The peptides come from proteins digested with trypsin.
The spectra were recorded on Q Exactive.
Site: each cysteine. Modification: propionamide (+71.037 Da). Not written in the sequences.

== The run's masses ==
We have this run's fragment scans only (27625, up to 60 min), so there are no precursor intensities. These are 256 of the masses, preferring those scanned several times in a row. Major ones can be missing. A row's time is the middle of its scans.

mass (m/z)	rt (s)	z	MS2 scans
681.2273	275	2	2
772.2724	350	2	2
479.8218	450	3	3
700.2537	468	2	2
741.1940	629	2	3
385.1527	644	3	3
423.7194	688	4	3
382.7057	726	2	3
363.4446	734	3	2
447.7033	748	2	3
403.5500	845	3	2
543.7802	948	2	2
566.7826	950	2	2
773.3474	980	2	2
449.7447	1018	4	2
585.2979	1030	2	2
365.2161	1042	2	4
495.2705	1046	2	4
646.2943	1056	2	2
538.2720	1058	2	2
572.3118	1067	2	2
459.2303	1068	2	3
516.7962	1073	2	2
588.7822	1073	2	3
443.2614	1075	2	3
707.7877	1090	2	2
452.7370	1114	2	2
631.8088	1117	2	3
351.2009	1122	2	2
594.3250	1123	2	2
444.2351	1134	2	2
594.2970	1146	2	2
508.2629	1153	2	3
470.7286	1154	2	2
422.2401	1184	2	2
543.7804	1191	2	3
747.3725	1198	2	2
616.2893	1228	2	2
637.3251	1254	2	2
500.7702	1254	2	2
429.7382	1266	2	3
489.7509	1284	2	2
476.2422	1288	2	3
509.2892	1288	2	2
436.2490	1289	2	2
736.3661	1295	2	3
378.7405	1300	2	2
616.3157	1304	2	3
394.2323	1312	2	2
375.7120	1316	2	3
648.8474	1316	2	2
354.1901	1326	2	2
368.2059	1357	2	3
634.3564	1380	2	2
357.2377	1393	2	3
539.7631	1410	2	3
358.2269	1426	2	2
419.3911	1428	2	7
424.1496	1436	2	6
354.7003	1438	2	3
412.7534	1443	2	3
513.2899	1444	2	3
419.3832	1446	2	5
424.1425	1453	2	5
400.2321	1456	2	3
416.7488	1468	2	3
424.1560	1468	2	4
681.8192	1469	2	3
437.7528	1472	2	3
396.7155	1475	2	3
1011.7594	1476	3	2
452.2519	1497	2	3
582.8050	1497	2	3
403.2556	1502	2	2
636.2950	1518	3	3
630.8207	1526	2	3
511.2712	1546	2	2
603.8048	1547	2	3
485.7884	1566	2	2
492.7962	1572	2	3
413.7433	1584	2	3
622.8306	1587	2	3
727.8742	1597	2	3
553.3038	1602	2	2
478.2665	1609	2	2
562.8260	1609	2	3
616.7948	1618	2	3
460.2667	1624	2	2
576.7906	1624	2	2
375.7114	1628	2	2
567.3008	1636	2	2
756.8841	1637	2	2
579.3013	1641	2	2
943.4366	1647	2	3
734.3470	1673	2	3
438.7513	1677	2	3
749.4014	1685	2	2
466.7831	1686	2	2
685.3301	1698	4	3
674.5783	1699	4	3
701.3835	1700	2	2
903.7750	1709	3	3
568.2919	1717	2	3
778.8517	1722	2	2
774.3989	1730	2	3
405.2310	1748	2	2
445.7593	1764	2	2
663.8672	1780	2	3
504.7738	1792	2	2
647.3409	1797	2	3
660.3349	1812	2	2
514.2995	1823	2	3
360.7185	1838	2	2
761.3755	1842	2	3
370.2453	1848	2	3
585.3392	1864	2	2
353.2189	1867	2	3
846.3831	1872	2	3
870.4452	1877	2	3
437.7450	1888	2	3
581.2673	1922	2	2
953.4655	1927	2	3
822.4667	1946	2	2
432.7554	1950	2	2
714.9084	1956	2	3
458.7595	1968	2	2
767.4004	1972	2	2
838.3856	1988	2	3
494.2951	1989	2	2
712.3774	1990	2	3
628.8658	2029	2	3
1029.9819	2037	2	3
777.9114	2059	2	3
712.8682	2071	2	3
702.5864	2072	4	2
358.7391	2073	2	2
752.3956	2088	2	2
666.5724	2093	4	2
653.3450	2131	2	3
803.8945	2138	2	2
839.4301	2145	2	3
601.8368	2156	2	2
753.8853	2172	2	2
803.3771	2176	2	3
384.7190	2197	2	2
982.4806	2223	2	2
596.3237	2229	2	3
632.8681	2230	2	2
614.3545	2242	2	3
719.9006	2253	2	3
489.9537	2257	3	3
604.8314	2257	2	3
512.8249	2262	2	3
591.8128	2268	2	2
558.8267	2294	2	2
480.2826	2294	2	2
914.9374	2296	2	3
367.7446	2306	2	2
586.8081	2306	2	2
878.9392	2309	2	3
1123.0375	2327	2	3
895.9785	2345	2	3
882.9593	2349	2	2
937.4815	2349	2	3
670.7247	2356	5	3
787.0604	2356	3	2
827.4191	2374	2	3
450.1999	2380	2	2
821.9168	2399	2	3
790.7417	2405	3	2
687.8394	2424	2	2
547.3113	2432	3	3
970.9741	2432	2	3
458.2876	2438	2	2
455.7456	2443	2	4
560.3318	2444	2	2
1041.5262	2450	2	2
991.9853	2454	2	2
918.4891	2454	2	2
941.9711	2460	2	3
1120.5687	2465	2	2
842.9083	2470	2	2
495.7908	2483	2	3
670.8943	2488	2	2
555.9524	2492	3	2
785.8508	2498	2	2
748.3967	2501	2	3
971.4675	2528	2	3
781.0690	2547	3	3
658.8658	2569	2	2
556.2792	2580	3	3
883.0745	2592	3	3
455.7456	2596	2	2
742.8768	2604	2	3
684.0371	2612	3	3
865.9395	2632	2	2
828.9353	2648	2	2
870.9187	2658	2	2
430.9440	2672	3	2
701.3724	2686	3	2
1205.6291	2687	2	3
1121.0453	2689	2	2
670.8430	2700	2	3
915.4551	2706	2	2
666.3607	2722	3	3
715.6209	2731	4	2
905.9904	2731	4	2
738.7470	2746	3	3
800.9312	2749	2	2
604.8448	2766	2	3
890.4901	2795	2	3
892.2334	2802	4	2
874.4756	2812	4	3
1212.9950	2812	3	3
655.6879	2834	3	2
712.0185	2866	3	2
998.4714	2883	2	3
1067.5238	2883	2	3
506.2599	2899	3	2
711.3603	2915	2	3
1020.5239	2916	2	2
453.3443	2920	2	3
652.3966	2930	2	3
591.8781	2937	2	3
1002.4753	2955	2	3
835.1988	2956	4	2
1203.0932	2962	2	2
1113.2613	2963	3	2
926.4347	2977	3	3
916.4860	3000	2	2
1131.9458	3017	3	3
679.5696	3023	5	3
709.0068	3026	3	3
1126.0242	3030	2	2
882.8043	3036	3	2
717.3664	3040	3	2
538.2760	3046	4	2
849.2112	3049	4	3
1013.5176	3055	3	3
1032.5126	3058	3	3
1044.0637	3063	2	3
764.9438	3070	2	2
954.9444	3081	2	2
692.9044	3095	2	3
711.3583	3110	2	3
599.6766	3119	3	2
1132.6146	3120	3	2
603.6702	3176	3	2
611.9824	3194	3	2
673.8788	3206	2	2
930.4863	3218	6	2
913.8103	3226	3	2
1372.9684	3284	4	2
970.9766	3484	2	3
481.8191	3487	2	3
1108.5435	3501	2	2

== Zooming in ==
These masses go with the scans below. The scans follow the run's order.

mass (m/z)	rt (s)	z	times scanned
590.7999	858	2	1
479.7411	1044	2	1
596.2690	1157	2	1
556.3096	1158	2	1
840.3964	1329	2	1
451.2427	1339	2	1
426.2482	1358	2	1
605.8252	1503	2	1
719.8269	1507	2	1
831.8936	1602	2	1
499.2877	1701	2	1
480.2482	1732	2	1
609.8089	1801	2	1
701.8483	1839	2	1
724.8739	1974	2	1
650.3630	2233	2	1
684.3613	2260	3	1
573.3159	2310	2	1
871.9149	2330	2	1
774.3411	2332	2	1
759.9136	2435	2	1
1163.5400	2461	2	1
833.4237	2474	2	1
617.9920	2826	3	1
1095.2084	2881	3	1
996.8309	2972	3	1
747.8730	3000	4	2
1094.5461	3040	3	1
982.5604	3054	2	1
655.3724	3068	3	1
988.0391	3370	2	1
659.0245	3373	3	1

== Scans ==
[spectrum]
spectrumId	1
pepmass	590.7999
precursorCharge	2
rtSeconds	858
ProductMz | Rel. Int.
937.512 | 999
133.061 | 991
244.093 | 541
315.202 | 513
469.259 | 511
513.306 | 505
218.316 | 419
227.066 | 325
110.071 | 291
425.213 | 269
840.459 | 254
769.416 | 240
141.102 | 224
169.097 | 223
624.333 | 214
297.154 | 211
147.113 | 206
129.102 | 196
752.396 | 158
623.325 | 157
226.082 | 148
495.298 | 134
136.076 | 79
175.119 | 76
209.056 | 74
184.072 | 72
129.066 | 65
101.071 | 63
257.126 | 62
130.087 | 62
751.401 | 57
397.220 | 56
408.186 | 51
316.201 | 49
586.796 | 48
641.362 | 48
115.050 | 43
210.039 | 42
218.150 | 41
First choice: DQPAQQPTPAK
Estimated probability: 0.90
Matched peaks: 101.071 [immonium Q], 129.102 [y1-H2O], 130.087 [y1-NH3], 141.102 [PA-CO internal], 147.113 [y1], 169.097 [PA internal], 218.150 [y2], 226.082 [b2-H2O], 227.066 [b2-NH3], 244.093 [b2], 257.126 [QQ internal], 297.154 [QPA internal], 315.202 [y3], 425.213 [QPAQ internal], 469.259 [y9++], 495.298 [y5-H2O], 513.306 [y5], 624.333 [y6-NH3], 641.362 [y6], 752.396 [y7-NH3], 769.416 [y7], 840.459 [y8], 937.512 [y9]

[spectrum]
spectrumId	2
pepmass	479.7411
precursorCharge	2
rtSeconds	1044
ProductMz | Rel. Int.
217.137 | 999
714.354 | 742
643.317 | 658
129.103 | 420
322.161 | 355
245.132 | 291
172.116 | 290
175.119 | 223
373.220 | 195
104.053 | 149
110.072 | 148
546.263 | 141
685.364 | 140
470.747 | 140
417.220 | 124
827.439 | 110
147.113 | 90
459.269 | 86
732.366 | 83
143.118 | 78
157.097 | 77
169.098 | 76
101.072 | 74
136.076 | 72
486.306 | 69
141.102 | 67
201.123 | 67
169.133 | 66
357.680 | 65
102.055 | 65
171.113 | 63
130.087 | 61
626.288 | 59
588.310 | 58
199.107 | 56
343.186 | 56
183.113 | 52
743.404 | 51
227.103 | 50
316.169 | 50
First choice: MIAPENQR
Estimated probability: 0.90
Matched peaks: 101.072 [immonium Q], 102.055 [immonium E], 104.053 [immonium M], 141.102 [AP-CO internal], 169.098 [AP internal], 175.119 [y1], 199.107 [PE-CO internal], 217.137 [a2], 227.103 [PE internal], 245.132 [b2], 316.169 [b3], 322.161 [y5++], 357.680 [y6++], 417.220 [y3], 546.263 [y4], 626.288 [y5-NH3], 643.317 [y5], 714.354 [y6], 827.439 [y7]

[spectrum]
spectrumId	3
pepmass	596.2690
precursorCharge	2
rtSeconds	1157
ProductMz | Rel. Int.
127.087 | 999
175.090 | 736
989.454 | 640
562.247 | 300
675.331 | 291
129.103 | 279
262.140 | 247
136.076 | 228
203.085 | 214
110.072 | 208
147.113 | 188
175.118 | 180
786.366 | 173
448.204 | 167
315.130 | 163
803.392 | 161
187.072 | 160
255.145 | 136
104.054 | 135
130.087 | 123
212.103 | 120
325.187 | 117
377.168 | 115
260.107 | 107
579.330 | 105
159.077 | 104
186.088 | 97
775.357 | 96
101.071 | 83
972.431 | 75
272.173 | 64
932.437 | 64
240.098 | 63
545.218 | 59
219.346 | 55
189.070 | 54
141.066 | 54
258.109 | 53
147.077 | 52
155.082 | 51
First choice: AMGEQLNADDK
Estimated probability: 0.99
Matched peaks: 101.071 [immonium Q], 104.054 [immonium M], 129.103 [y1-H2O], 130.087 [y1-NH3], 147.113 [y1], 159.077 [GE-CO internal], 175.090 [a2], 186.088 [NA internal], 187.072 [GE internal], 189.070 [MG internal], 203.085 [b2], 240.098 [EQ-H2O internal], 258.109 [EQ internal], 260.107 [b3], 262.140 [y2], 315.130 [GEQ internal], 377.168 [y3], 448.204 [y4], 545.218 [y5-NH3], 562.247 [y5], 675.331 [y6], 786.366 [y7-NH3], 803.392 [y7], 932.437 [y8], 972.431 [y9-NH3], 989.454 [y9]

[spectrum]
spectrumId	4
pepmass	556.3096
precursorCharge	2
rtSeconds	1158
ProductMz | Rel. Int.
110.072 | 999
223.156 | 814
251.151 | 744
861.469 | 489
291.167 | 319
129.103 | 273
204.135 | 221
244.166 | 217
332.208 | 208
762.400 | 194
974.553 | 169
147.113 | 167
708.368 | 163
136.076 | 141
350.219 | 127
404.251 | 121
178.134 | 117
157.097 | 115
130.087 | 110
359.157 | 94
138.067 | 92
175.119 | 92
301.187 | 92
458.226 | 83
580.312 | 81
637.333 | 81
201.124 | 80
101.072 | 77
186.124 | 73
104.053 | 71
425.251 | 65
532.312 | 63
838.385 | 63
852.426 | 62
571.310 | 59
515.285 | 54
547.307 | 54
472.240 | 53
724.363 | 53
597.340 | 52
First choice: HLVTEQLSGK
Estimated probability: 0.99
Matched peaks: 101.072 [immonium Q], 110.072 [immonium H], 129.103 [y1-H2O], 130.087 [y1-NH3], 147.113 [y1], 186.124 [y2-H2O], 201.124 [VT internal], 204.135 [y2], 223.156 [a2], 251.151 [b2], 291.167 [y3], 332.208 [b3-H2O], 350.219 [b3], 359.157 [TEQ internal], 404.251 [y4], 458.226 [VTEQ internal], 472.240 [TEQL internal], 515.285 [y5-NH3], 532.312 [y5], 547.307 [precursor-H2O++], 580.312 [b5], 708.368 [b6], 762.400 [y7], 861.469 [y8], 974.553 [y9]

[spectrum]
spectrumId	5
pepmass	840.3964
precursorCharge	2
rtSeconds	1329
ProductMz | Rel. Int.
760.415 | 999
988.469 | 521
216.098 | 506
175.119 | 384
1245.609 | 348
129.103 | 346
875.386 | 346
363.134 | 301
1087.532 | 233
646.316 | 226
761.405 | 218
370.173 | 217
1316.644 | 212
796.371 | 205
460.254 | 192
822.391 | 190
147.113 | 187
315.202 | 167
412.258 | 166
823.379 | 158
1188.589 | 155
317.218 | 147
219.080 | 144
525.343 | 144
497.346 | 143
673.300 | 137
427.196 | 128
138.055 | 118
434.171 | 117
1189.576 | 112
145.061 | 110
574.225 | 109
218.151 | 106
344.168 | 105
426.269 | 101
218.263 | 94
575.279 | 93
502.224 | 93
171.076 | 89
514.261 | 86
First choice: SGAM(ox)AGTVLNDADNQAK at M+1
Estimated probability: 0.99
Matched peaks: 129.103 [y1-H2O], 145.061 [b2], 147.113 [y1], 216.098 [b3], 218.151 [y2], 219.080 [AM(ox) internal], 363.134 [b4], 370.173 [b5-CH4SO], 427.196 [b6-CH4SO], 434.171 [b5], 460.254 [y4], 574.225 [b7-H2O], 575.279 [y5], 646.316 [y6], 673.300 [b8-H2O], 796.371 [y16++], 875.386 [y8], 988.469 [y9], 1087.532 [y10], 1188.589 [y11], 1245.609 [y12], 1316.644 [y13]

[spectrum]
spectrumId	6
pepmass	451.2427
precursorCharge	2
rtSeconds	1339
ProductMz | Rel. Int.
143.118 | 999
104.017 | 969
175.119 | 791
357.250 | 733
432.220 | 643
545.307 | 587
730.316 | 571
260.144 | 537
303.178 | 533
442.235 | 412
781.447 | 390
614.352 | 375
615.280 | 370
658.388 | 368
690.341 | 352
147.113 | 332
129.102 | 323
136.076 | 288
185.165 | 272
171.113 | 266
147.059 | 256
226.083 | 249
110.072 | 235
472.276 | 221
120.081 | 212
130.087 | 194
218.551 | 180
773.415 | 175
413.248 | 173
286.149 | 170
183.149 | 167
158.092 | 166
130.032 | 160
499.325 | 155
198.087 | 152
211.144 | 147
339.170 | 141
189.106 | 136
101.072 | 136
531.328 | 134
First choice: QDLLEQR
Estimated probability: 0.99
Matched peaks: 101.072 [a1], 158.092 [y1-NH3], 175.119 [y1], 226.083 [b2-H2O], 286.149 [y2-NH3], 303.178 [y2], 339.170 [b3-H2O], 432.220 [y3], 442.235 [precursor-H2O++], 545.307 [y4], 658.388 [y5], 773.415 [y6]

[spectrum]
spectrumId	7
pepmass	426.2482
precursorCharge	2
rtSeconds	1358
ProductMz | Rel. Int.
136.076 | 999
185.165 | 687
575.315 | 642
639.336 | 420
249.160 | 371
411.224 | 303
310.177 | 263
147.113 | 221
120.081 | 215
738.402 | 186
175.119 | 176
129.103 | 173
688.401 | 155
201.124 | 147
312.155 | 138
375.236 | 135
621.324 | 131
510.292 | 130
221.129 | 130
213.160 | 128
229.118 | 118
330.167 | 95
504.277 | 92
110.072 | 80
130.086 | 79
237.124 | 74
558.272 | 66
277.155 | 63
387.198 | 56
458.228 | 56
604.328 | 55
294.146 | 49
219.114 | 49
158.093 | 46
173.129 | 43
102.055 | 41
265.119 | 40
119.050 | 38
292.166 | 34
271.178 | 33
First choice: LVEVTYK
Estimated probability: 0.99
Matched peaks: 102.055 [immonium E], 129.103 [y1-H2O], 130.086 [y1-NH3], 136.076 [immonium Y], 147.113 [y1], 173.129 [VT-CO internal], 185.165 [a2], 201.124 [VT internal], 213.160 [b2], 229.118 [VE internal], 237.124 [TY-CO internal], 265.119 [TY internal], 292.166 [y2-H2O], 310.177 [y2], 312.155 [EVT-H2O internal], 330.167 [EVT internal], 411.224 [y3], 510.292 [y4], 621.324 [y5-H2O], 639.336 [y5], 738.402 [y6]

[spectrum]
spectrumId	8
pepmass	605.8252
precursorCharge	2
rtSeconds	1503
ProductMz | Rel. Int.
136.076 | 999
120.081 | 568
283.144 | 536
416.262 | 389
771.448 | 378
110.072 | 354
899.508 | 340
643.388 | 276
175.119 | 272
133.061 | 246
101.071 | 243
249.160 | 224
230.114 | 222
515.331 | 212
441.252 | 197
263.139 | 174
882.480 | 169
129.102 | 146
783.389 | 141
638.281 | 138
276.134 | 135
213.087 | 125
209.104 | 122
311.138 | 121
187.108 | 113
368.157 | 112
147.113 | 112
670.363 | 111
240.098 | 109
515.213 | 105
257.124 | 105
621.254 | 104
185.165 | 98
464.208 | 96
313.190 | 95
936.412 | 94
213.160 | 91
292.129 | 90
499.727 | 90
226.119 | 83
First choice: FYQQQVGAIR at M+1
Estimated probability: 0.99
Matched peaks: 101.071 [immonium Q], 120.081 [immonium F], 136.076 [immonium Y], 175.119 [y1], 257.124 [QQ internal], 283.144 [a2], 292.129 [YQ internal], 311.138 [b2], 416.262 [y4], 515.331 [y5], 643.388 [y6], 771.448 [y7], 882.480 [y8-NH3], 899.508 [y8]

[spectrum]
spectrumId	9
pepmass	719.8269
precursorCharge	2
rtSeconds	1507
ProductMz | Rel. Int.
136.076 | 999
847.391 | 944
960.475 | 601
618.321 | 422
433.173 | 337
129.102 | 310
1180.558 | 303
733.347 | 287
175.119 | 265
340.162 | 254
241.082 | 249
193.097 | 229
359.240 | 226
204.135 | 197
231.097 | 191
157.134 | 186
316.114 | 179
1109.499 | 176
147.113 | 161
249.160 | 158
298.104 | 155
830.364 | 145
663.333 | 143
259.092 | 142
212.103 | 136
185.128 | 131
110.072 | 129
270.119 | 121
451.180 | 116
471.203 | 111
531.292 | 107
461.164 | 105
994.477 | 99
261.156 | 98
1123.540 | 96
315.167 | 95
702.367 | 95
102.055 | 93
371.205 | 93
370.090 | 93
First choice: EEGYINDSGDAIR
Estimated probability: 0.99
Matched peaks: 102.055 [a1], 136.076 [immonium Y], 157.134 [AI-CO internal], 175.119 [y1], 185.128 [AI internal], 231.097 [a2], 241.082 [b2-H2O], 259.092 [b2], 298.104 [b3-H2O], 316.114 [b3], 359.240 [y3], 461.164 [b4-H2O], 531.292 [y5], 618.321 [y6], 733.347 [y7], 830.364 [y8-NH3], 847.391 [y8], 960.475 [y9], 1123.540 [y10], 1180.558 [y11]

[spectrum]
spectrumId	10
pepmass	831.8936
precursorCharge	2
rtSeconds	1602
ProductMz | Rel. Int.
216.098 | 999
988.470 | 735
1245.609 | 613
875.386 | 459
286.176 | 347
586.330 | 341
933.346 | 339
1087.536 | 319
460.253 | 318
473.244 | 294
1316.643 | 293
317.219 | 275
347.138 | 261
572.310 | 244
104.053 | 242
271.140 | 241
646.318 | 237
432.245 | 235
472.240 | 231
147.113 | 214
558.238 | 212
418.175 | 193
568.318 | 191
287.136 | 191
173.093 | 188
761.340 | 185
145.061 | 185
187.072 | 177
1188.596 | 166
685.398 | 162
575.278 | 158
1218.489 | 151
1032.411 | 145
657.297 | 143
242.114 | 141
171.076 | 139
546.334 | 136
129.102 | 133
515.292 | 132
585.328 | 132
First choice: SGAMAGTVLNDADNQAK
Estimated probability: 0.99
Matched peaks: 104.053 [immonium M], 129.102 [y1-H2O], 145.061 [b2], 147.113 [y1], 187.072 [DA internal], 216.098 [b3], 347.138 [b4], 418.175 [b5], 460.253 [y4], 558.238 [b7-H2O], 575.278 [y5], 646.318 [y6], 657.297 [b8-H2O], 761.340 [y7], 875.386 [y8], 988.470 [y9], 1087.536 [y10], 1188.596 [y11], 1245.609 [y12], 1316.643 [y13]

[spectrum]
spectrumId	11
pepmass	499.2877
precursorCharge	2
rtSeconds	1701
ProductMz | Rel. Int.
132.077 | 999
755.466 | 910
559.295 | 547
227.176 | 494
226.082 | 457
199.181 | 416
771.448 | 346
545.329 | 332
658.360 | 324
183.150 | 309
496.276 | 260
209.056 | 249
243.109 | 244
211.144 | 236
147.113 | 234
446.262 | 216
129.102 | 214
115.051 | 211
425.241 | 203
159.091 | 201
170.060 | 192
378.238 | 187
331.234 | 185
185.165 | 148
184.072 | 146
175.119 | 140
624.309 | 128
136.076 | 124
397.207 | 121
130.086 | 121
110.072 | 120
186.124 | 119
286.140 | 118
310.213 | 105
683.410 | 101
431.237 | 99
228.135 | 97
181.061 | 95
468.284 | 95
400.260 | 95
First choice: NQPIVDALK
Estimated probability: 0.99
Matched peaks: 129.102 [y1-H2O], 130.086 [y1-NH3], 147.113 [y1], 226.082 [b2-NH3], 243.109 [b2], 286.140 [VDA internal], 310.213 [PIV internal], 331.234 [y3], 378.238 [y7++], 425.241 [PIVD internal], 446.262 [y4], 496.276 [PIVDA internal], 545.329 [y5], 755.466 [y7]

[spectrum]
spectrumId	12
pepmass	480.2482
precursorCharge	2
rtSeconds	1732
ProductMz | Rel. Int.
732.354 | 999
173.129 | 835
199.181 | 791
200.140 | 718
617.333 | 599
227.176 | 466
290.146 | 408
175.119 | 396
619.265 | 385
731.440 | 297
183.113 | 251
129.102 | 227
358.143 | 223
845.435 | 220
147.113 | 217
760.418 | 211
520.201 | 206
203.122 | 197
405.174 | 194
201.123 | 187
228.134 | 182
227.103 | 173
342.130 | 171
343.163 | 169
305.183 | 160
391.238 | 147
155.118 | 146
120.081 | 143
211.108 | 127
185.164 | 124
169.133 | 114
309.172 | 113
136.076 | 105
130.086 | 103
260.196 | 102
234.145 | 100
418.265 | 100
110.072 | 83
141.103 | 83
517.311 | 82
First choice: NLDPEMLK
Estimated probability: 0.99
Matched peaks: 129.102 [y1-H2O], 130.086 [y1-NH3], 147.113 [y1], 200.140 [a2], 211.108 [b2-NH3], 228.134 [b2], 260.196 [y2], 309.172 [y5++], 342.130 [DPE internal], 343.163 [b3], 358.143 [PEM internal], 391.238 [y3], 617.333 [y5], 732.354 [y6], 845.435 [y7]

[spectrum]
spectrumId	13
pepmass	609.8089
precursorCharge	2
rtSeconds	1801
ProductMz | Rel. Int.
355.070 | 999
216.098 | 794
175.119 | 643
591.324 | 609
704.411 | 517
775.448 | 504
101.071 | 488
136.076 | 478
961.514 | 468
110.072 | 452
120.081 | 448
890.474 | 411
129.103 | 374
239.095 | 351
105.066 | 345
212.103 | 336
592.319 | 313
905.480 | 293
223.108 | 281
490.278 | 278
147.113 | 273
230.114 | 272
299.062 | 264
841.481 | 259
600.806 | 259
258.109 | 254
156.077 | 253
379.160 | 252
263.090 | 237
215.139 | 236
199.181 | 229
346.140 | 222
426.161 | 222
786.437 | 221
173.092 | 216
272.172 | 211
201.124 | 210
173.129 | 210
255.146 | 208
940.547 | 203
First choice: QEAN(deam)ALTFAPR
Estimated probability: 0.99
Matched peaks: 101.071 [a1], 120.081 [immonium F], 175.119 [y1], 215.139 [LT internal], 230.114 [a2], 255.146 [y2-NH3], 258.109 [b2], 272.172 [y2], 426.161 [b4-H2O], 490.278 [y4], 591.324 [y5], 600.806 [precursor-H2O++], 704.411 [y6], 775.448 [y7], 890.474 [y8], 961.514 [y9]

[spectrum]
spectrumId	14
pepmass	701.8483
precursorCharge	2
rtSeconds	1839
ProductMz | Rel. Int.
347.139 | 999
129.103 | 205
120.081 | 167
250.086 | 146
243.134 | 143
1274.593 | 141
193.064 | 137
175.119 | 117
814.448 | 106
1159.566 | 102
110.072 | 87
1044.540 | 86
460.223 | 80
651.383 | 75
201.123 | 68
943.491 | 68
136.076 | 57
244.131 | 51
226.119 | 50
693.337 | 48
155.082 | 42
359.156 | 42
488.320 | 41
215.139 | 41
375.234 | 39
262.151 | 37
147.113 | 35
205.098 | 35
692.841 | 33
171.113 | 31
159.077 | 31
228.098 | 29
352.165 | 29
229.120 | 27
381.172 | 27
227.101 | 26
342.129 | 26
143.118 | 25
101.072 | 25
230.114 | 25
First choice: KDDTEYYLLSR
Estimated probability: 0.99
Matched peaks: 136.076 [immonium Y], 175.119 [y1], 226.119 [b2-H2O], 227.101 [b2-NH3], 244.131 [b2], 262.151 [y2], 342.129 [b3-NH3], 359.156 [b3], 375.234 [y3], 488.320 [y4], 651.383 [y5], 692.841 [precursor-H2O++], 693.337 [precursor-NH3++], 814.448 [y6], 943.491 [y7], 1044.540 [y8], 1159.566 [y9], 1274.593 [y10]

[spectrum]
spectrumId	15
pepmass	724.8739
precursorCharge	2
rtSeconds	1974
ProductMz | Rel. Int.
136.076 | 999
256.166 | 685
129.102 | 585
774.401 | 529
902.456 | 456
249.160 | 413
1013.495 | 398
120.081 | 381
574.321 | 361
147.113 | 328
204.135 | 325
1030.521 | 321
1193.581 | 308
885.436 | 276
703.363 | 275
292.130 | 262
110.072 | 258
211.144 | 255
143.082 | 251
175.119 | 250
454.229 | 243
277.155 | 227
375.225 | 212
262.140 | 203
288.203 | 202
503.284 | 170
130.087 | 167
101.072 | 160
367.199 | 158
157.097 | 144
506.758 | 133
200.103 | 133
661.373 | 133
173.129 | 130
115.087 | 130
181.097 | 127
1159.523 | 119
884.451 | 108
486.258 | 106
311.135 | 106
First choice: AALYQQAEAQLDK
Estimated probability: 0.99
Matched peaks: 101.072 [immonium Q], 115.087 [a2], 129.102 [y1-H2O], 130.087 [y1-NH3], 136.076 [immonium Y], 143.082 [b2], 147.113 [y1], 200.103 [QA internal], 249.160 [LY-CO internal], 256.166 [b3], 262.140 [y2], 277.155 [LY internal], 292.130 [YQ internal], 375.225 [y3], 486.258 [y4-NH3], 503.284 [y4], 506.758 [y9-H2O++], 574.321 [y5], 703.363 [y6], 774.401 [y7], 884.451 [y8-H2O], 885.436 [y8-NH3], 902.456 [y8], 1013.495 [y9-NH3], 1030.521 [y9], 1193.581 [y10]

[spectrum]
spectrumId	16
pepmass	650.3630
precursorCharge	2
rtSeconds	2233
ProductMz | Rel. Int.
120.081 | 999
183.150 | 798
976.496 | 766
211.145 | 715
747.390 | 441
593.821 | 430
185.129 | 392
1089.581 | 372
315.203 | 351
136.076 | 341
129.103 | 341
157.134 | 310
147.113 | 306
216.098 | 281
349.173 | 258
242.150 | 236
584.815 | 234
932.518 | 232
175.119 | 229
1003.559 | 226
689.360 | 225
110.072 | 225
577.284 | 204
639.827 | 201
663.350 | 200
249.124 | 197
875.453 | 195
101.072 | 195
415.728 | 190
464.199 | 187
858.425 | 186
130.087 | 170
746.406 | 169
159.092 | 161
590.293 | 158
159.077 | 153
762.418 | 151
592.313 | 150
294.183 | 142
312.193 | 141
First choice: LPLTQGLIDSDK
Estimated probability: 0.50
Competing matches: LPLTQGLLDSDK [0.50]
Matched peaks (first sequence): 101.072 [immonium Q], 129.103 [y1-H2O], 130.087 [y1-NH3], 147.113 [y1], 183.150 [a2], 211.145 [b2], 294.183 [PLT-H2O internal], 312.193 [PLT internal], 349.173 [y3], 464.199 [y4], 577.284 [y5], 584.815 [y11-H2O++], 593.821 [y11++], 747.390 [y7], 858.425 [y8-NH3], 875.453 [y8], 976.496 [y9], 1089.581 [y10]
Looks chimeric with: AIIAGLVAGGYPAK, charge 2, m/z 650.89; its peaks: 185.129 [b2], 315.203 [y3], 592.313 [y6], 663.350 [y7], 762.418 [y8], 932.518 [y10], 1003.559 [y11]

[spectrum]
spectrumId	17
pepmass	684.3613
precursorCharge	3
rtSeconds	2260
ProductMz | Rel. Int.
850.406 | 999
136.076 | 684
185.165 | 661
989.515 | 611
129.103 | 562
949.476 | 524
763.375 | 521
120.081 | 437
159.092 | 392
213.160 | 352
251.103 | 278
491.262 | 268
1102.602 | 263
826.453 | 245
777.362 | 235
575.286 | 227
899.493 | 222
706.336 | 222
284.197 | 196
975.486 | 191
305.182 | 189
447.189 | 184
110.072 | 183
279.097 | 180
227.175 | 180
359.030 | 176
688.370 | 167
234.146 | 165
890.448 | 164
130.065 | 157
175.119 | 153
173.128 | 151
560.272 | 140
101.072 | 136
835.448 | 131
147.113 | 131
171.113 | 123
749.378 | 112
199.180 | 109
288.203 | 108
First choice: VIAMKPDAYIVSGSQWASK
Estimated probability: 0.99
Matched peaks: 101.072 [immonium Q], 129.103 [y1-H2O], 136.076 [immonium Y], 147.113 [y1], 159.092 [immonium W], 185.165 [a2], 213.160 [b2], 234.146 [y2], 284.197 [b3], 305.182 [y3], 447.189 [PDAY internal], 491.262 [y4], 560.272 [PDAYI internal], 763.375 [y7], 826.453 [b8], 850.406 [y8], 949.476 [y9], 989.515 [b9], 1102.602 [b10]

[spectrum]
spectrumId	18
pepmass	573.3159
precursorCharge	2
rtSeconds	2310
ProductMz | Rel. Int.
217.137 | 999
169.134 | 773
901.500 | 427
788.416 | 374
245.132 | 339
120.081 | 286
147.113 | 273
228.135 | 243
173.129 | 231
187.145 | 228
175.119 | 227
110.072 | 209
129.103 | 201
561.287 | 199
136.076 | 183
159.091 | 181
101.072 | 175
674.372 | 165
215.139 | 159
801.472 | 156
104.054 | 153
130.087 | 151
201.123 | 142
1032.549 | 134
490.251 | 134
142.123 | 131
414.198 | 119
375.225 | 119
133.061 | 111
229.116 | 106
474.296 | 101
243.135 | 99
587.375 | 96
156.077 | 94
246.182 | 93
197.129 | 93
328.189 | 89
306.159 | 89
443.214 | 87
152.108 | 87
First choice: IMINLADVEK
Estimated probability: 0.98
Matched peaks: 104.054 [immonium M], 129.103 [y1-H2O], 130.087 [y1-NH3], 147.113 [y1], 201.123 [VE-CO internal], 217.137 [a2], 228.135 [IN internal], 229.116 [VE internal], 245.132 [b2], 375.225 [y3], 414.198 [NLAD internal], 490.251 [y4], 561.287 [y5], 674.372 [y6], 788.416 [y7], 901.500 [y8], 1032.549 [y9]

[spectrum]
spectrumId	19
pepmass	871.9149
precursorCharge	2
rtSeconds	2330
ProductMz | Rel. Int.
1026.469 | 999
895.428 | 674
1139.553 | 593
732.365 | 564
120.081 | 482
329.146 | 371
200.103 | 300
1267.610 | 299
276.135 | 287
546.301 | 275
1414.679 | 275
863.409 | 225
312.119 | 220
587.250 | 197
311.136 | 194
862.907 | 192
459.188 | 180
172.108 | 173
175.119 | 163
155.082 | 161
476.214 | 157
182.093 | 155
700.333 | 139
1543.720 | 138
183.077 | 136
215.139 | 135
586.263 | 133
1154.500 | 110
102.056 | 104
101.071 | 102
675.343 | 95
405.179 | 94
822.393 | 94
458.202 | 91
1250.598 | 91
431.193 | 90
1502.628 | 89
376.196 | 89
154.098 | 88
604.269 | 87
First choice: QAEFQIMYGEGINSR
Estimated probability: 0.99
Matched peaks: 101.071 [a1], 102.056 [immonium E], 120.081 [immonium F], 172.108 [a2], 175.119 [y1], 182.093 [b2-H2O], 183.077 [b2-NH3], 200.103 [b2], 276.135 [FQ internal], 311.136 [b3-H2O], 312.119 [b3-NH3], 329.146 [b3], 376.196 [y3], 405.179 [EFQ internal], 458.202 [b4-H2O], 459.188 [b4-NH3], 476.214 [b4], 546.301 [y5], 586.263 [b5-H2O], 587.250 [b5-NH3], 604.269 [b5], 675.343 [y6], 700.333 [b6-NH3], 732.365 [y7], 862.907 [precursor-H2O++], 863.409 [precursor-H2O++ isotope], 895.428 [y8], 1026.469 [y9], 1139.553 [y10], 1267.610 [y11], 1414.679 [y12], 1543.720 [y13]

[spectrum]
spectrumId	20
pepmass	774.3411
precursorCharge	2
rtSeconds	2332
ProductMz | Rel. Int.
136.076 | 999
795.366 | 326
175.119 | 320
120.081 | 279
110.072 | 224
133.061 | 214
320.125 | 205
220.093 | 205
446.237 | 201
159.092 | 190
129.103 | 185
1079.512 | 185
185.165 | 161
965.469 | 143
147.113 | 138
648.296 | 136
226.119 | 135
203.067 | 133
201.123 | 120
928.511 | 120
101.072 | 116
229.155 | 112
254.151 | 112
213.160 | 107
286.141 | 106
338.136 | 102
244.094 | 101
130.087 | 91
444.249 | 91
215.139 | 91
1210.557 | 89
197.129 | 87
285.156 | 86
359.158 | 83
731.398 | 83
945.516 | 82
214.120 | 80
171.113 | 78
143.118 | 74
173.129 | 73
First choice: SSYMNGIFSDGVDR
Estimated probability: 0.90
Matched peaks: 120.081 [immonium F], 136.076 [immonium Y], 143.118 [GI-CO internal], 171.113 [GI internal], 175.119 [y1], 203.067 [SD internal], 285.156 [NGI internal], 320.125 [b3-H2O], 338.136 [b3], 359.158 [SDGV internal], 446.237 [y4], 648.296 [y6], 795.366 [y7], 965.469 [y9], 1079.512 [y10], 1210.557 [y11]

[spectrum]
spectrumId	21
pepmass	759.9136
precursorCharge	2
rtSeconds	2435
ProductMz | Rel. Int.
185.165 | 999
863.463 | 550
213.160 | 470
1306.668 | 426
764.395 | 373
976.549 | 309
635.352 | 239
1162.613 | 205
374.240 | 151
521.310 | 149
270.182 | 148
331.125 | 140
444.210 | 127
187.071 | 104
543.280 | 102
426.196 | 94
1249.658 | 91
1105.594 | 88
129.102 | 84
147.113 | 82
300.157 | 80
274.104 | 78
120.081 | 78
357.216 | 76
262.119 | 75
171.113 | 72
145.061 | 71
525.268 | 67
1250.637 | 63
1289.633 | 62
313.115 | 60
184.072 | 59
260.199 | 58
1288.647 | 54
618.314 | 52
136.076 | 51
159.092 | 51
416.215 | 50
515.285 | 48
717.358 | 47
First choice: VLGSGEIVENFNLK
Estimated probability: 0.99
Matched peaks: 120.081 [immonium F], 129.102 [y1-H2O], 145.061 [GS internal], 147.113 [y1], 171.113 [LG internal], 185.165 [a2], 187.071 [GE internal], 213.160 [b2], 260.199 [y2], 262.119 [NF internal], 270.182 [b3], 274.104 [SGE internal], 300.157 [GEI internal], 331.125 [GSGE internal], 357.216 [b4], 374.240 [y3], 515.285 [a6], 521.310 [y4], 525.268 [b6-H2O], 543.280 [b6], 635.352 [y5], 764.395 [y6], 863.463 [y7], 976.549 [y8], 1105.594 [y9], 1162.613 [y10], 1288.647 [y12-H2O], 1289.633 [y12-NH3], 1306.668 [y12]

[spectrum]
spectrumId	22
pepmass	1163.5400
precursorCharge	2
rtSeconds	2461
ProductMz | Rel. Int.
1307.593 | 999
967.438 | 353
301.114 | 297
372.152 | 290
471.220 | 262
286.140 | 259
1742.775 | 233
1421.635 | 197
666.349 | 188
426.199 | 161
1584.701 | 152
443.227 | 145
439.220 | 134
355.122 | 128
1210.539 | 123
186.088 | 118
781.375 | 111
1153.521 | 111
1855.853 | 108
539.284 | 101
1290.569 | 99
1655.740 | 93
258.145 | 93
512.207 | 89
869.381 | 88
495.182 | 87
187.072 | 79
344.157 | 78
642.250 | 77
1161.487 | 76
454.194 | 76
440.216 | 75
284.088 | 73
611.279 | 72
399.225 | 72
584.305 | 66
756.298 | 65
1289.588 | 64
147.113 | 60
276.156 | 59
First choice: GQDAVISAYNPGWGEDNLYEK
Estimated probability: 0.99
Matched peaks: 147.113 [y1], 186.088 [b2], 187.072 [DA internal], 258.145 [y2-H2O], 276.156 [y2], 284.088 [b3-NH3], 286.140 [DAV internal], 301.114 [b3], 344.157 [a4], 355.122 [b4-NH3], 372.152 [b4], 399.225 [DAVI internal], 439.220 [y3], 443.227 [a5], 454.194 [b5-NH3], 471.220 [b5], 584.305 [b6], 642.250 [PGWGED internal], 666.349 [y5], 781.375 [y6], 967.438 [y8], 1153.521 [y9], 1210.539 [y10], 1289.588 [y11-H2O], 1290.569 [y11-NH3], 1307.593 [y11], 1421.635 [y12], 1584.701 [y13], 1655.740 [y14], 1742.775 [y15], 1855.853 [y16]

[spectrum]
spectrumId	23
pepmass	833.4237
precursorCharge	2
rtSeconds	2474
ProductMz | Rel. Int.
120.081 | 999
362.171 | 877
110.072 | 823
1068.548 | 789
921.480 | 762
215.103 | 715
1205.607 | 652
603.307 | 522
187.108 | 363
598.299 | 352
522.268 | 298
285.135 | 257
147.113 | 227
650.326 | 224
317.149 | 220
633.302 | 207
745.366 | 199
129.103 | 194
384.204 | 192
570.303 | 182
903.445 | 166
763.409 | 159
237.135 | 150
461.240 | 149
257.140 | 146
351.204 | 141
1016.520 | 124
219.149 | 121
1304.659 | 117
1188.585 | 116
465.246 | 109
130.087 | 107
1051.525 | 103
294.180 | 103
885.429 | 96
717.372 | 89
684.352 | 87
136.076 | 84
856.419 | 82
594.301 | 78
First choice: DVFVHFSAIQGNGFK
Estimated probability: 0.99
Matched peaks: 110.072 [immonium H], 120.081 [immonium F], 129.103 [y1-H2O], 130.087 [y1-NH3], 147.113 [y1], 187.108 [a2], 215.103 [b2], 237.135 [VH internal], 257.140 [HF-CO internal], 285.135 [HF internal], 294.180 [y2], 351.204 [y3], 362.171 [b3], 384.204 [FVH internal], 461.240 [b4], 465.246 [y4], 522.268 [y5], 570.303 [a5], 594.301 [y11-H2O++], 598.299 [b5], 603.307 [y11++], 633.302 [y6-NH3], 650.326 [y6], 717.372 [y13-H2O++], 745.366 [b6], 763.409 [y7], 885.429 [b8-H2O], 921.480 [y9], 1016.520 [b9], 1051.525 [y10-NH3], 1068.548 [y10], 1188.585 [y11-NH3], 1205.607 [y11]

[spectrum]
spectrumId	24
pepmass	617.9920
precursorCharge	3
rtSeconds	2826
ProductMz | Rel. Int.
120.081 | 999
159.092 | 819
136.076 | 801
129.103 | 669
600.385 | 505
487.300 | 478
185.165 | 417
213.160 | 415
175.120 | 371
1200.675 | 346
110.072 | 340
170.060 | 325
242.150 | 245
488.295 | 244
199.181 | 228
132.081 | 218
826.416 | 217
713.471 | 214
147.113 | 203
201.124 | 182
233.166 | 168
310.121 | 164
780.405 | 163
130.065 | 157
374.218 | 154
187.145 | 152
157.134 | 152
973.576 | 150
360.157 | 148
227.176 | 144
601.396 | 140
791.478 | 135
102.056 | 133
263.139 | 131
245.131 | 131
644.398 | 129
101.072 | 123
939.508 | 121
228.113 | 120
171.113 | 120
First choice: WCYKPFDQLILQAR
Estimated probability: 0.90
Matched peaks: 101.072 [immonium Q], 120.081 [immonium F], 136.076 [immonium Y], 159.092 [immonium W], 175.120 [y1], 199.181 [LI-CO internal], 227.176 [LI internal], 242.150 [QL internal], 245.131 [PF internal], 360.157 [PFD internal], 374.218 [y3], 487.300 [y4], 600.385 [y5], 713.471 [y6], 1200.675 [y10]

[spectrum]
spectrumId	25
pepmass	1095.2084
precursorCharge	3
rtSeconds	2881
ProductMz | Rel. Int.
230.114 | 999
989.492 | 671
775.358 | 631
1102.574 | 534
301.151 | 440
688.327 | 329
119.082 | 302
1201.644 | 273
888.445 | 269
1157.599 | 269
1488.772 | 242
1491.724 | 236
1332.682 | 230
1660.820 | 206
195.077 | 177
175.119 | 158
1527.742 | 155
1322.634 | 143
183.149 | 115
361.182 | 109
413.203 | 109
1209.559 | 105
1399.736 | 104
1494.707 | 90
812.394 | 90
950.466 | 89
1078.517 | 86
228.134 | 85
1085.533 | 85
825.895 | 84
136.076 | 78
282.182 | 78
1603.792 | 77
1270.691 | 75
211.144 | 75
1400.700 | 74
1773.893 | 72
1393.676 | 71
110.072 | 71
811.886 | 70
First choice: TQAPIADDSTLHQMIGN(deam)GVMVITISPTEGER at M+1
Estimated probability: 0.90
Matched peaks: 110.072 [immonium H], 175.119 [y1], 183.149 [PI-CO internal], 211.144 [PI internal], 230.114 [b2], 282.182 [API internal], 301.151 [b3], 361.182 [y3], 688.327 [y6], 775.358 [y7], 811.886 [b15++], 812.394 [b15++ isotope], 888.445 [y8], 989.492 [y9], 1085.533 [y20++], 1102.574 [y10], 1201.644 [y11], 1332.682 [y12], 1488.772 [y14], 1491.724 [y28++], 1603.792 [y15], 1660.820 [y16], 1773.893 [y17]

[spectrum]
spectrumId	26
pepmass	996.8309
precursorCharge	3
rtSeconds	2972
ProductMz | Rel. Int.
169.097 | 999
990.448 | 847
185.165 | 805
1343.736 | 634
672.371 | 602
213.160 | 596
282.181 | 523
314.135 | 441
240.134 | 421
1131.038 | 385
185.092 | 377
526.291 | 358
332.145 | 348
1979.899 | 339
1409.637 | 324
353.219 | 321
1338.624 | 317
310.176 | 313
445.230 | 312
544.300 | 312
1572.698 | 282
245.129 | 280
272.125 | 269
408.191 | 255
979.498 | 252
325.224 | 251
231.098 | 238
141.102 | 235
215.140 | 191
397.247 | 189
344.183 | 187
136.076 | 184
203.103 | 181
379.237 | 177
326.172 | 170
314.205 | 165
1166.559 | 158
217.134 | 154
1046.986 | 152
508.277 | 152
First choice: VITTEIAPALPFYYAEDDHQQYLYK
Estimated probability: 0.90
Matched peaks: 136.076 [immonium Y], 141.102 [AP-CO internal], 169.097 [AP internal], 185.092 [TT-H2O internal], 185.165 [a2], 203.103 [TT internal], 213.160 [b2], 215.140 [IT internal], 217.134 [PF-CO internal], 231.098 [TE internal], 240.134 [APA internal], 245.129 [PF internal], 282.181 [IAP internal], 310.176 [y2], 314.135 [TTE-H2O internal], 314.205 [b3], 326.172 [TEI-H2O internal], 332.145 [TTE internal], 344.183 [TEI internal], 353.219 [IAPA internal], 379.237 [PALP internal], 397.247 [b4-H2O], 408.191 [PFY internal], 445.230 [ITTE internal], 526.291 [b5-H2O], 544.300 [b5], 979.498 [y7], 990.448 [y15++], 1046.986 [y16++], 1131.038 [y18++], 1166.559 [y19++], 1409.637 [y11], 1572.698 [y12], 1979.899 [y15]

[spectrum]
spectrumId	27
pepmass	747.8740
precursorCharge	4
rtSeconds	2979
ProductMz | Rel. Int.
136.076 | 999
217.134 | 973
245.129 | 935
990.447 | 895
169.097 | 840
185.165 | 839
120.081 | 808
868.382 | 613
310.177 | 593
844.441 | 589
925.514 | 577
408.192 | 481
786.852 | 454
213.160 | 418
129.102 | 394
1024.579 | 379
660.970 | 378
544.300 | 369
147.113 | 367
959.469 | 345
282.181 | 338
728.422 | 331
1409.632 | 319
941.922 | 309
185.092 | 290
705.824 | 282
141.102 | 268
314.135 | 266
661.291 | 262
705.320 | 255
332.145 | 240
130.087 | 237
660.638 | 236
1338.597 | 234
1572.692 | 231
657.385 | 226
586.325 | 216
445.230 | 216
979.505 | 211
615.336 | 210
Same neutral mass as scan 26, at another charge and at about the same time. Recurring here: scan 26's b2, b5, y2, y7, y11, y12 and y15++.
First choice: VITTEIAPALPFYYAEDDHQQYLYK
Estimated probability: 0.99
Matched peaks: 120.081 [immonium F], 129.102 [y1-H2O], 130.087 [y1-NH3], 136.076 [immonium Y], 141.102 [AP-CO internal], 147.113 [y1], 169.097 [AP internal], 185.165 [a2], 213.160 [b2], 217.134 [PF-CO internal], 245.129 [PF internal], 282.181 [IAP internal], 310.177 [y2], 314.135 [TTE-H2O internal], 332.145 [TTE internal], 408.192 [PFY internal], 445.230 [ITTE internal], 544.300 [b5], 586.325 [y4], 657.385 [b6], 660.638 [y15+++], 660.970 [y15+++ isotope], 661.291 [y10-NH3++], 705.320 [y11++], 705.824 [y11++ isotope], 728.422 [b7], 786.852 [y12++], 868.382 [y13++], 941.922 [y14++], 979.505 [y7], 990.447 [y15++], 1338.597 [y10], 1409.632 [y11], 1572.692 [y12]

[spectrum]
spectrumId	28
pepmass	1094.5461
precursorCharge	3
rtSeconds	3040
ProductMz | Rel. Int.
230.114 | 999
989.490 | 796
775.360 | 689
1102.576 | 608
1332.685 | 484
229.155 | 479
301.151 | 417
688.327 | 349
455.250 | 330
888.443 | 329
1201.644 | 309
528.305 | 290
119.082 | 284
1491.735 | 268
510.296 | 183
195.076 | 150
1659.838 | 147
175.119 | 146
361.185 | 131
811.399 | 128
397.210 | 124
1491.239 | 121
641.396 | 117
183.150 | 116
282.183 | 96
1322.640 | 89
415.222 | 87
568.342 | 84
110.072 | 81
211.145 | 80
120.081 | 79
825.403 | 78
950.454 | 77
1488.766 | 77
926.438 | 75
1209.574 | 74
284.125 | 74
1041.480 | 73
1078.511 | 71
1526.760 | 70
First choice: TQAPIADDSTLHQMIGNGVMVITISPTEGER
Estimated probability: 0.90
Matched peaks: 110.072 [immonium H], 175.119 [y1], 183.150 [PI-CO internal], 211.145 [PI internal], 230.114 [b2], 282.183 [API internal], 284.125 [b3-NH3], 301.151 [b3], 361.185 [y3], 397.210 [PIAD internal], 688.327 [y6], 775.360 [y7], 888.443 [y8], 989.490 [y9], 1102.576 [y10], 1201.644 [y11], 1332.685 [y12], 1488.766 [y14], 1491.239 [y28++], 1491.735 [y28++ isotope], 1526.760 [y29++], 1659.838 [y16]

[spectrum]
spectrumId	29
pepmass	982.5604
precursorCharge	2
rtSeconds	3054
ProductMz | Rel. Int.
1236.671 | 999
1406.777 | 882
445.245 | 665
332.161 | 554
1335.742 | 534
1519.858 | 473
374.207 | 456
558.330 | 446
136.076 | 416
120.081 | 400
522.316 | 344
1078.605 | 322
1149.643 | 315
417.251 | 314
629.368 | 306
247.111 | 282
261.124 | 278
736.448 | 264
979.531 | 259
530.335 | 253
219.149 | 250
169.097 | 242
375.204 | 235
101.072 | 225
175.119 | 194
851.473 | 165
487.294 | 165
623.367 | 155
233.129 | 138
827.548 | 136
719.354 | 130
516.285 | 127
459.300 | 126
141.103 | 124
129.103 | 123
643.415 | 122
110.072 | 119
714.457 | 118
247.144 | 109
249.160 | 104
First choice: APYLIAVSAVQDITPHLR
Estimated probability: 0.90
Matched peaks: 101.072 [immonium Q], 110.072 [immonium H], 136.076 [immonium Y], 141.103 [a2], 169.097 [b2], 175.119 [y1], 233.129 [PY-CO internal], 261.124 [PY internal], 332.161 [b3], 374.207 [PYL internal], 417.251 [a4], 445.245 [b4], 487.294 [PYLI internal], 522.316 [y4], 530.335 [a5], 558.330 [b5], 623.367 [y5], 629.368 [b6], 736.448 [y6], 851.473 [y7], 979.531 [y8], 1078.605 [y9], 1149.643 [y10], 1236.671 [y11], 1335.742 [y12], 1406.777 [y13], 1519.858 [y14]

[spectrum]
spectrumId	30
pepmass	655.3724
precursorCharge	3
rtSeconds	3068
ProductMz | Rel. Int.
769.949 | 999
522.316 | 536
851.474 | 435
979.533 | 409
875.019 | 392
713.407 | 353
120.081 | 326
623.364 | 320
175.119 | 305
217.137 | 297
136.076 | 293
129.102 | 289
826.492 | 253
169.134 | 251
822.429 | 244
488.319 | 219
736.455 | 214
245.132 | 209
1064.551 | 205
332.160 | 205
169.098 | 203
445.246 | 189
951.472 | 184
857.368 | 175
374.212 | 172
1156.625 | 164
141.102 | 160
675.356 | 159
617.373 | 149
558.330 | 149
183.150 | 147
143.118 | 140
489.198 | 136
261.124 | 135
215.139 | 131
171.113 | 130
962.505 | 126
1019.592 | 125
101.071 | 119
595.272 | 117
Same neutral mass as scan 29, in a different charge state and at about the same time. The peaks in common include that scan's b4, b5, y1, y4, y5, y6, y7 and y8.
First choice: APYLIAVSAVQDITPHLR
Estimated probability: 0.99
Matched peaks: 101.071 [immonium Q], 136.076 [immonium Y], 141.102 [a2], 169.098 [b2], 175.119 [y1], 332.160 [b3], 445.246 [b4], 522.316 [y4], 558.330 [b5], 623.364 [y5], 736.455 [y6], 851.474 [y7], 962.505 [y8-NH3], 979.533 [y8]

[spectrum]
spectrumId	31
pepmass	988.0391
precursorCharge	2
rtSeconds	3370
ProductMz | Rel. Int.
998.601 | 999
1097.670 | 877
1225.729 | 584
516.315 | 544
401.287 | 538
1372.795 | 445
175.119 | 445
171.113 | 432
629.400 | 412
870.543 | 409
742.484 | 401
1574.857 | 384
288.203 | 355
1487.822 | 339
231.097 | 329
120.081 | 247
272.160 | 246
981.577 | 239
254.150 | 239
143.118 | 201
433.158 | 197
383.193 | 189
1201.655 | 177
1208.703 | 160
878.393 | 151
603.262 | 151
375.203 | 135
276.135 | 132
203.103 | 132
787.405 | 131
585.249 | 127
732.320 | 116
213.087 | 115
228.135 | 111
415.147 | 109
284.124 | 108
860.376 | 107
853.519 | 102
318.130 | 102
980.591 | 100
First choice: VATESDFQVQQLLDILR
Estimated probability: 0.90
Matched peaks: 120.081 [immonium F], 143.118 [a2], 171.113 [b2], 175.119 [y1], 203.103 [TE-CO internal], 213.087 [TE-H2O internal], 228.135 [QV internal], 231.097 [TE internal], 254.150 [b3-H2O], 272.160 [b3], 276.135 [FQ internal], 288.203 [y2], 318.130 [TES internal], 375.203 [FQV internal], 383.193 [b4-H2O], 401.287 [y3], 433.158 [TESD internal], 516.315 [y4], 585.249 [b6-H2O], 603.262 [b6], 629.400 [y5], 732.320 [b7-H2O], 742.484 [y6], 853.519 [y7-NH3], 860.376 [b8-H2O], 870.543 [y7], 878.393 [b8], 980.591 [y8-H2O], 981.577 [y8-NH3], 998.601 [y8], 1097.670 [y9], 1208.703 [y10-NH3], 1225.729 [y10], 1372.795 [y11], 1487.822 [y12], 1574.857 [y13]

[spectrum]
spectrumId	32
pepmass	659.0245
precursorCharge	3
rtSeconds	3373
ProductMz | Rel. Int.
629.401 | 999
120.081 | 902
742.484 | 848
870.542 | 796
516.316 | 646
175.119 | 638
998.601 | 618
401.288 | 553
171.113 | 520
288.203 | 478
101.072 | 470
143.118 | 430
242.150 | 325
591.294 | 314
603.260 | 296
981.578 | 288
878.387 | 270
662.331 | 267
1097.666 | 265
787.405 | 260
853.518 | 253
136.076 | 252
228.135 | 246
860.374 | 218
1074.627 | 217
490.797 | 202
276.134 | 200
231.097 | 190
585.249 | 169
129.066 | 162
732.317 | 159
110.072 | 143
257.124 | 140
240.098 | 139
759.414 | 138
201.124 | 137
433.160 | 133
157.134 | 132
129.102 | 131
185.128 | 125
Same neutral mass as scan 31, at another charge and at about the same time. The peaks in common include that scan's y2, y3, y4, y5, y6, y7, y8 and y9.
First choice: VATESDFQVQQLLDILR
Estimated probability: 0.99
Matched peaks: 101.072 [immonium Q], 120.081 [immonium F], 143.118 [a2], 171.113 [b2], 175.119 [y1], 228.135 [QV internal], 231.097 [TE internal], 242.150 [QL internal], 257.124 [QQ internal], 276.134 [FQ internal], 288.203 [y2], 401.288 [y3], 433.160 [TESD internal], 490.797 [y8-H2O++], 516.316 [y4], 585.249 [b6-H2O], 603.260 [b6], 629.401 [y5], 732.317 [b7-H2O], 742.484 [y6], 853.518 [y7-NH3], 860.374 [b8-H2O], 870.542 [y7], 878.387 [b8], 981.578 [y8-NH3], 998.601 [y8], 1097.666 [y9]

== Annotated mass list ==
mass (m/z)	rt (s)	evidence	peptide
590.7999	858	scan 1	DQPAQQPTPAK
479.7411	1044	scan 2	MIAPENQR
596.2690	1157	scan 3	AMGEQLNADDK
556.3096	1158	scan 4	HLVTEQLSGK
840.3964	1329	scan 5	SGAM(ox)AGTVLNDADNQAK at M+1
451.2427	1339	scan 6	QDLLEQR
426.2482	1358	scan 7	LVEVTYK
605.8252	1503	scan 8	FYQQQVGAIR at M+1
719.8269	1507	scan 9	EEGYINDSGDAIR
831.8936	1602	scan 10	SGAMAGTVLNDADNQAK
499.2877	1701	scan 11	NQPIVDALK
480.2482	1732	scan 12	NLDPEMLK
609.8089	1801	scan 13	QEAN(deam)ALTFAPR
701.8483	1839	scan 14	KDDTEYYLLSR
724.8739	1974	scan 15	AALYQQAEAQLDK
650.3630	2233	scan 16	LPLTQGLIDSDK (I or L uncertain)
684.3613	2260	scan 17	VIAMKPDAYIVSGSQWASK
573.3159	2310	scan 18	IMINLADVEK
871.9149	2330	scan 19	QAEFQIMYGEGINSR
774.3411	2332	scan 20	SSYMNGIFSDGVDR
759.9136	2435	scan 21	VLGSGEIVENFNLK
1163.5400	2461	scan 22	GQDAVISAYNPGWGEDNLYEK
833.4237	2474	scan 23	DVFVHFSAIQGNGFK
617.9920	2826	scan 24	WCYKPFDQLILQAR
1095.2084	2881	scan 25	TQAPIADDSTLHQMIGN(deam)GVMVITISPTEGER at M+1
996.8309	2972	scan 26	VITTEIAPALPFYYAEDDHQQYLYK
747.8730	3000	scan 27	VITTEIAPALPFYYAEDDHQQYLYK
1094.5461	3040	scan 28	TQAPIADDSTLHQMIGNGVMVITISPTEGER
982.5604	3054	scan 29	APYLIAVSAVQDITPHLR
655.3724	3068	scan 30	APYLIAVSAVQDITPHLR
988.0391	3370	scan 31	VATESDFQVQQLLDILR
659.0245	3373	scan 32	VATESDFQVQQLLDILR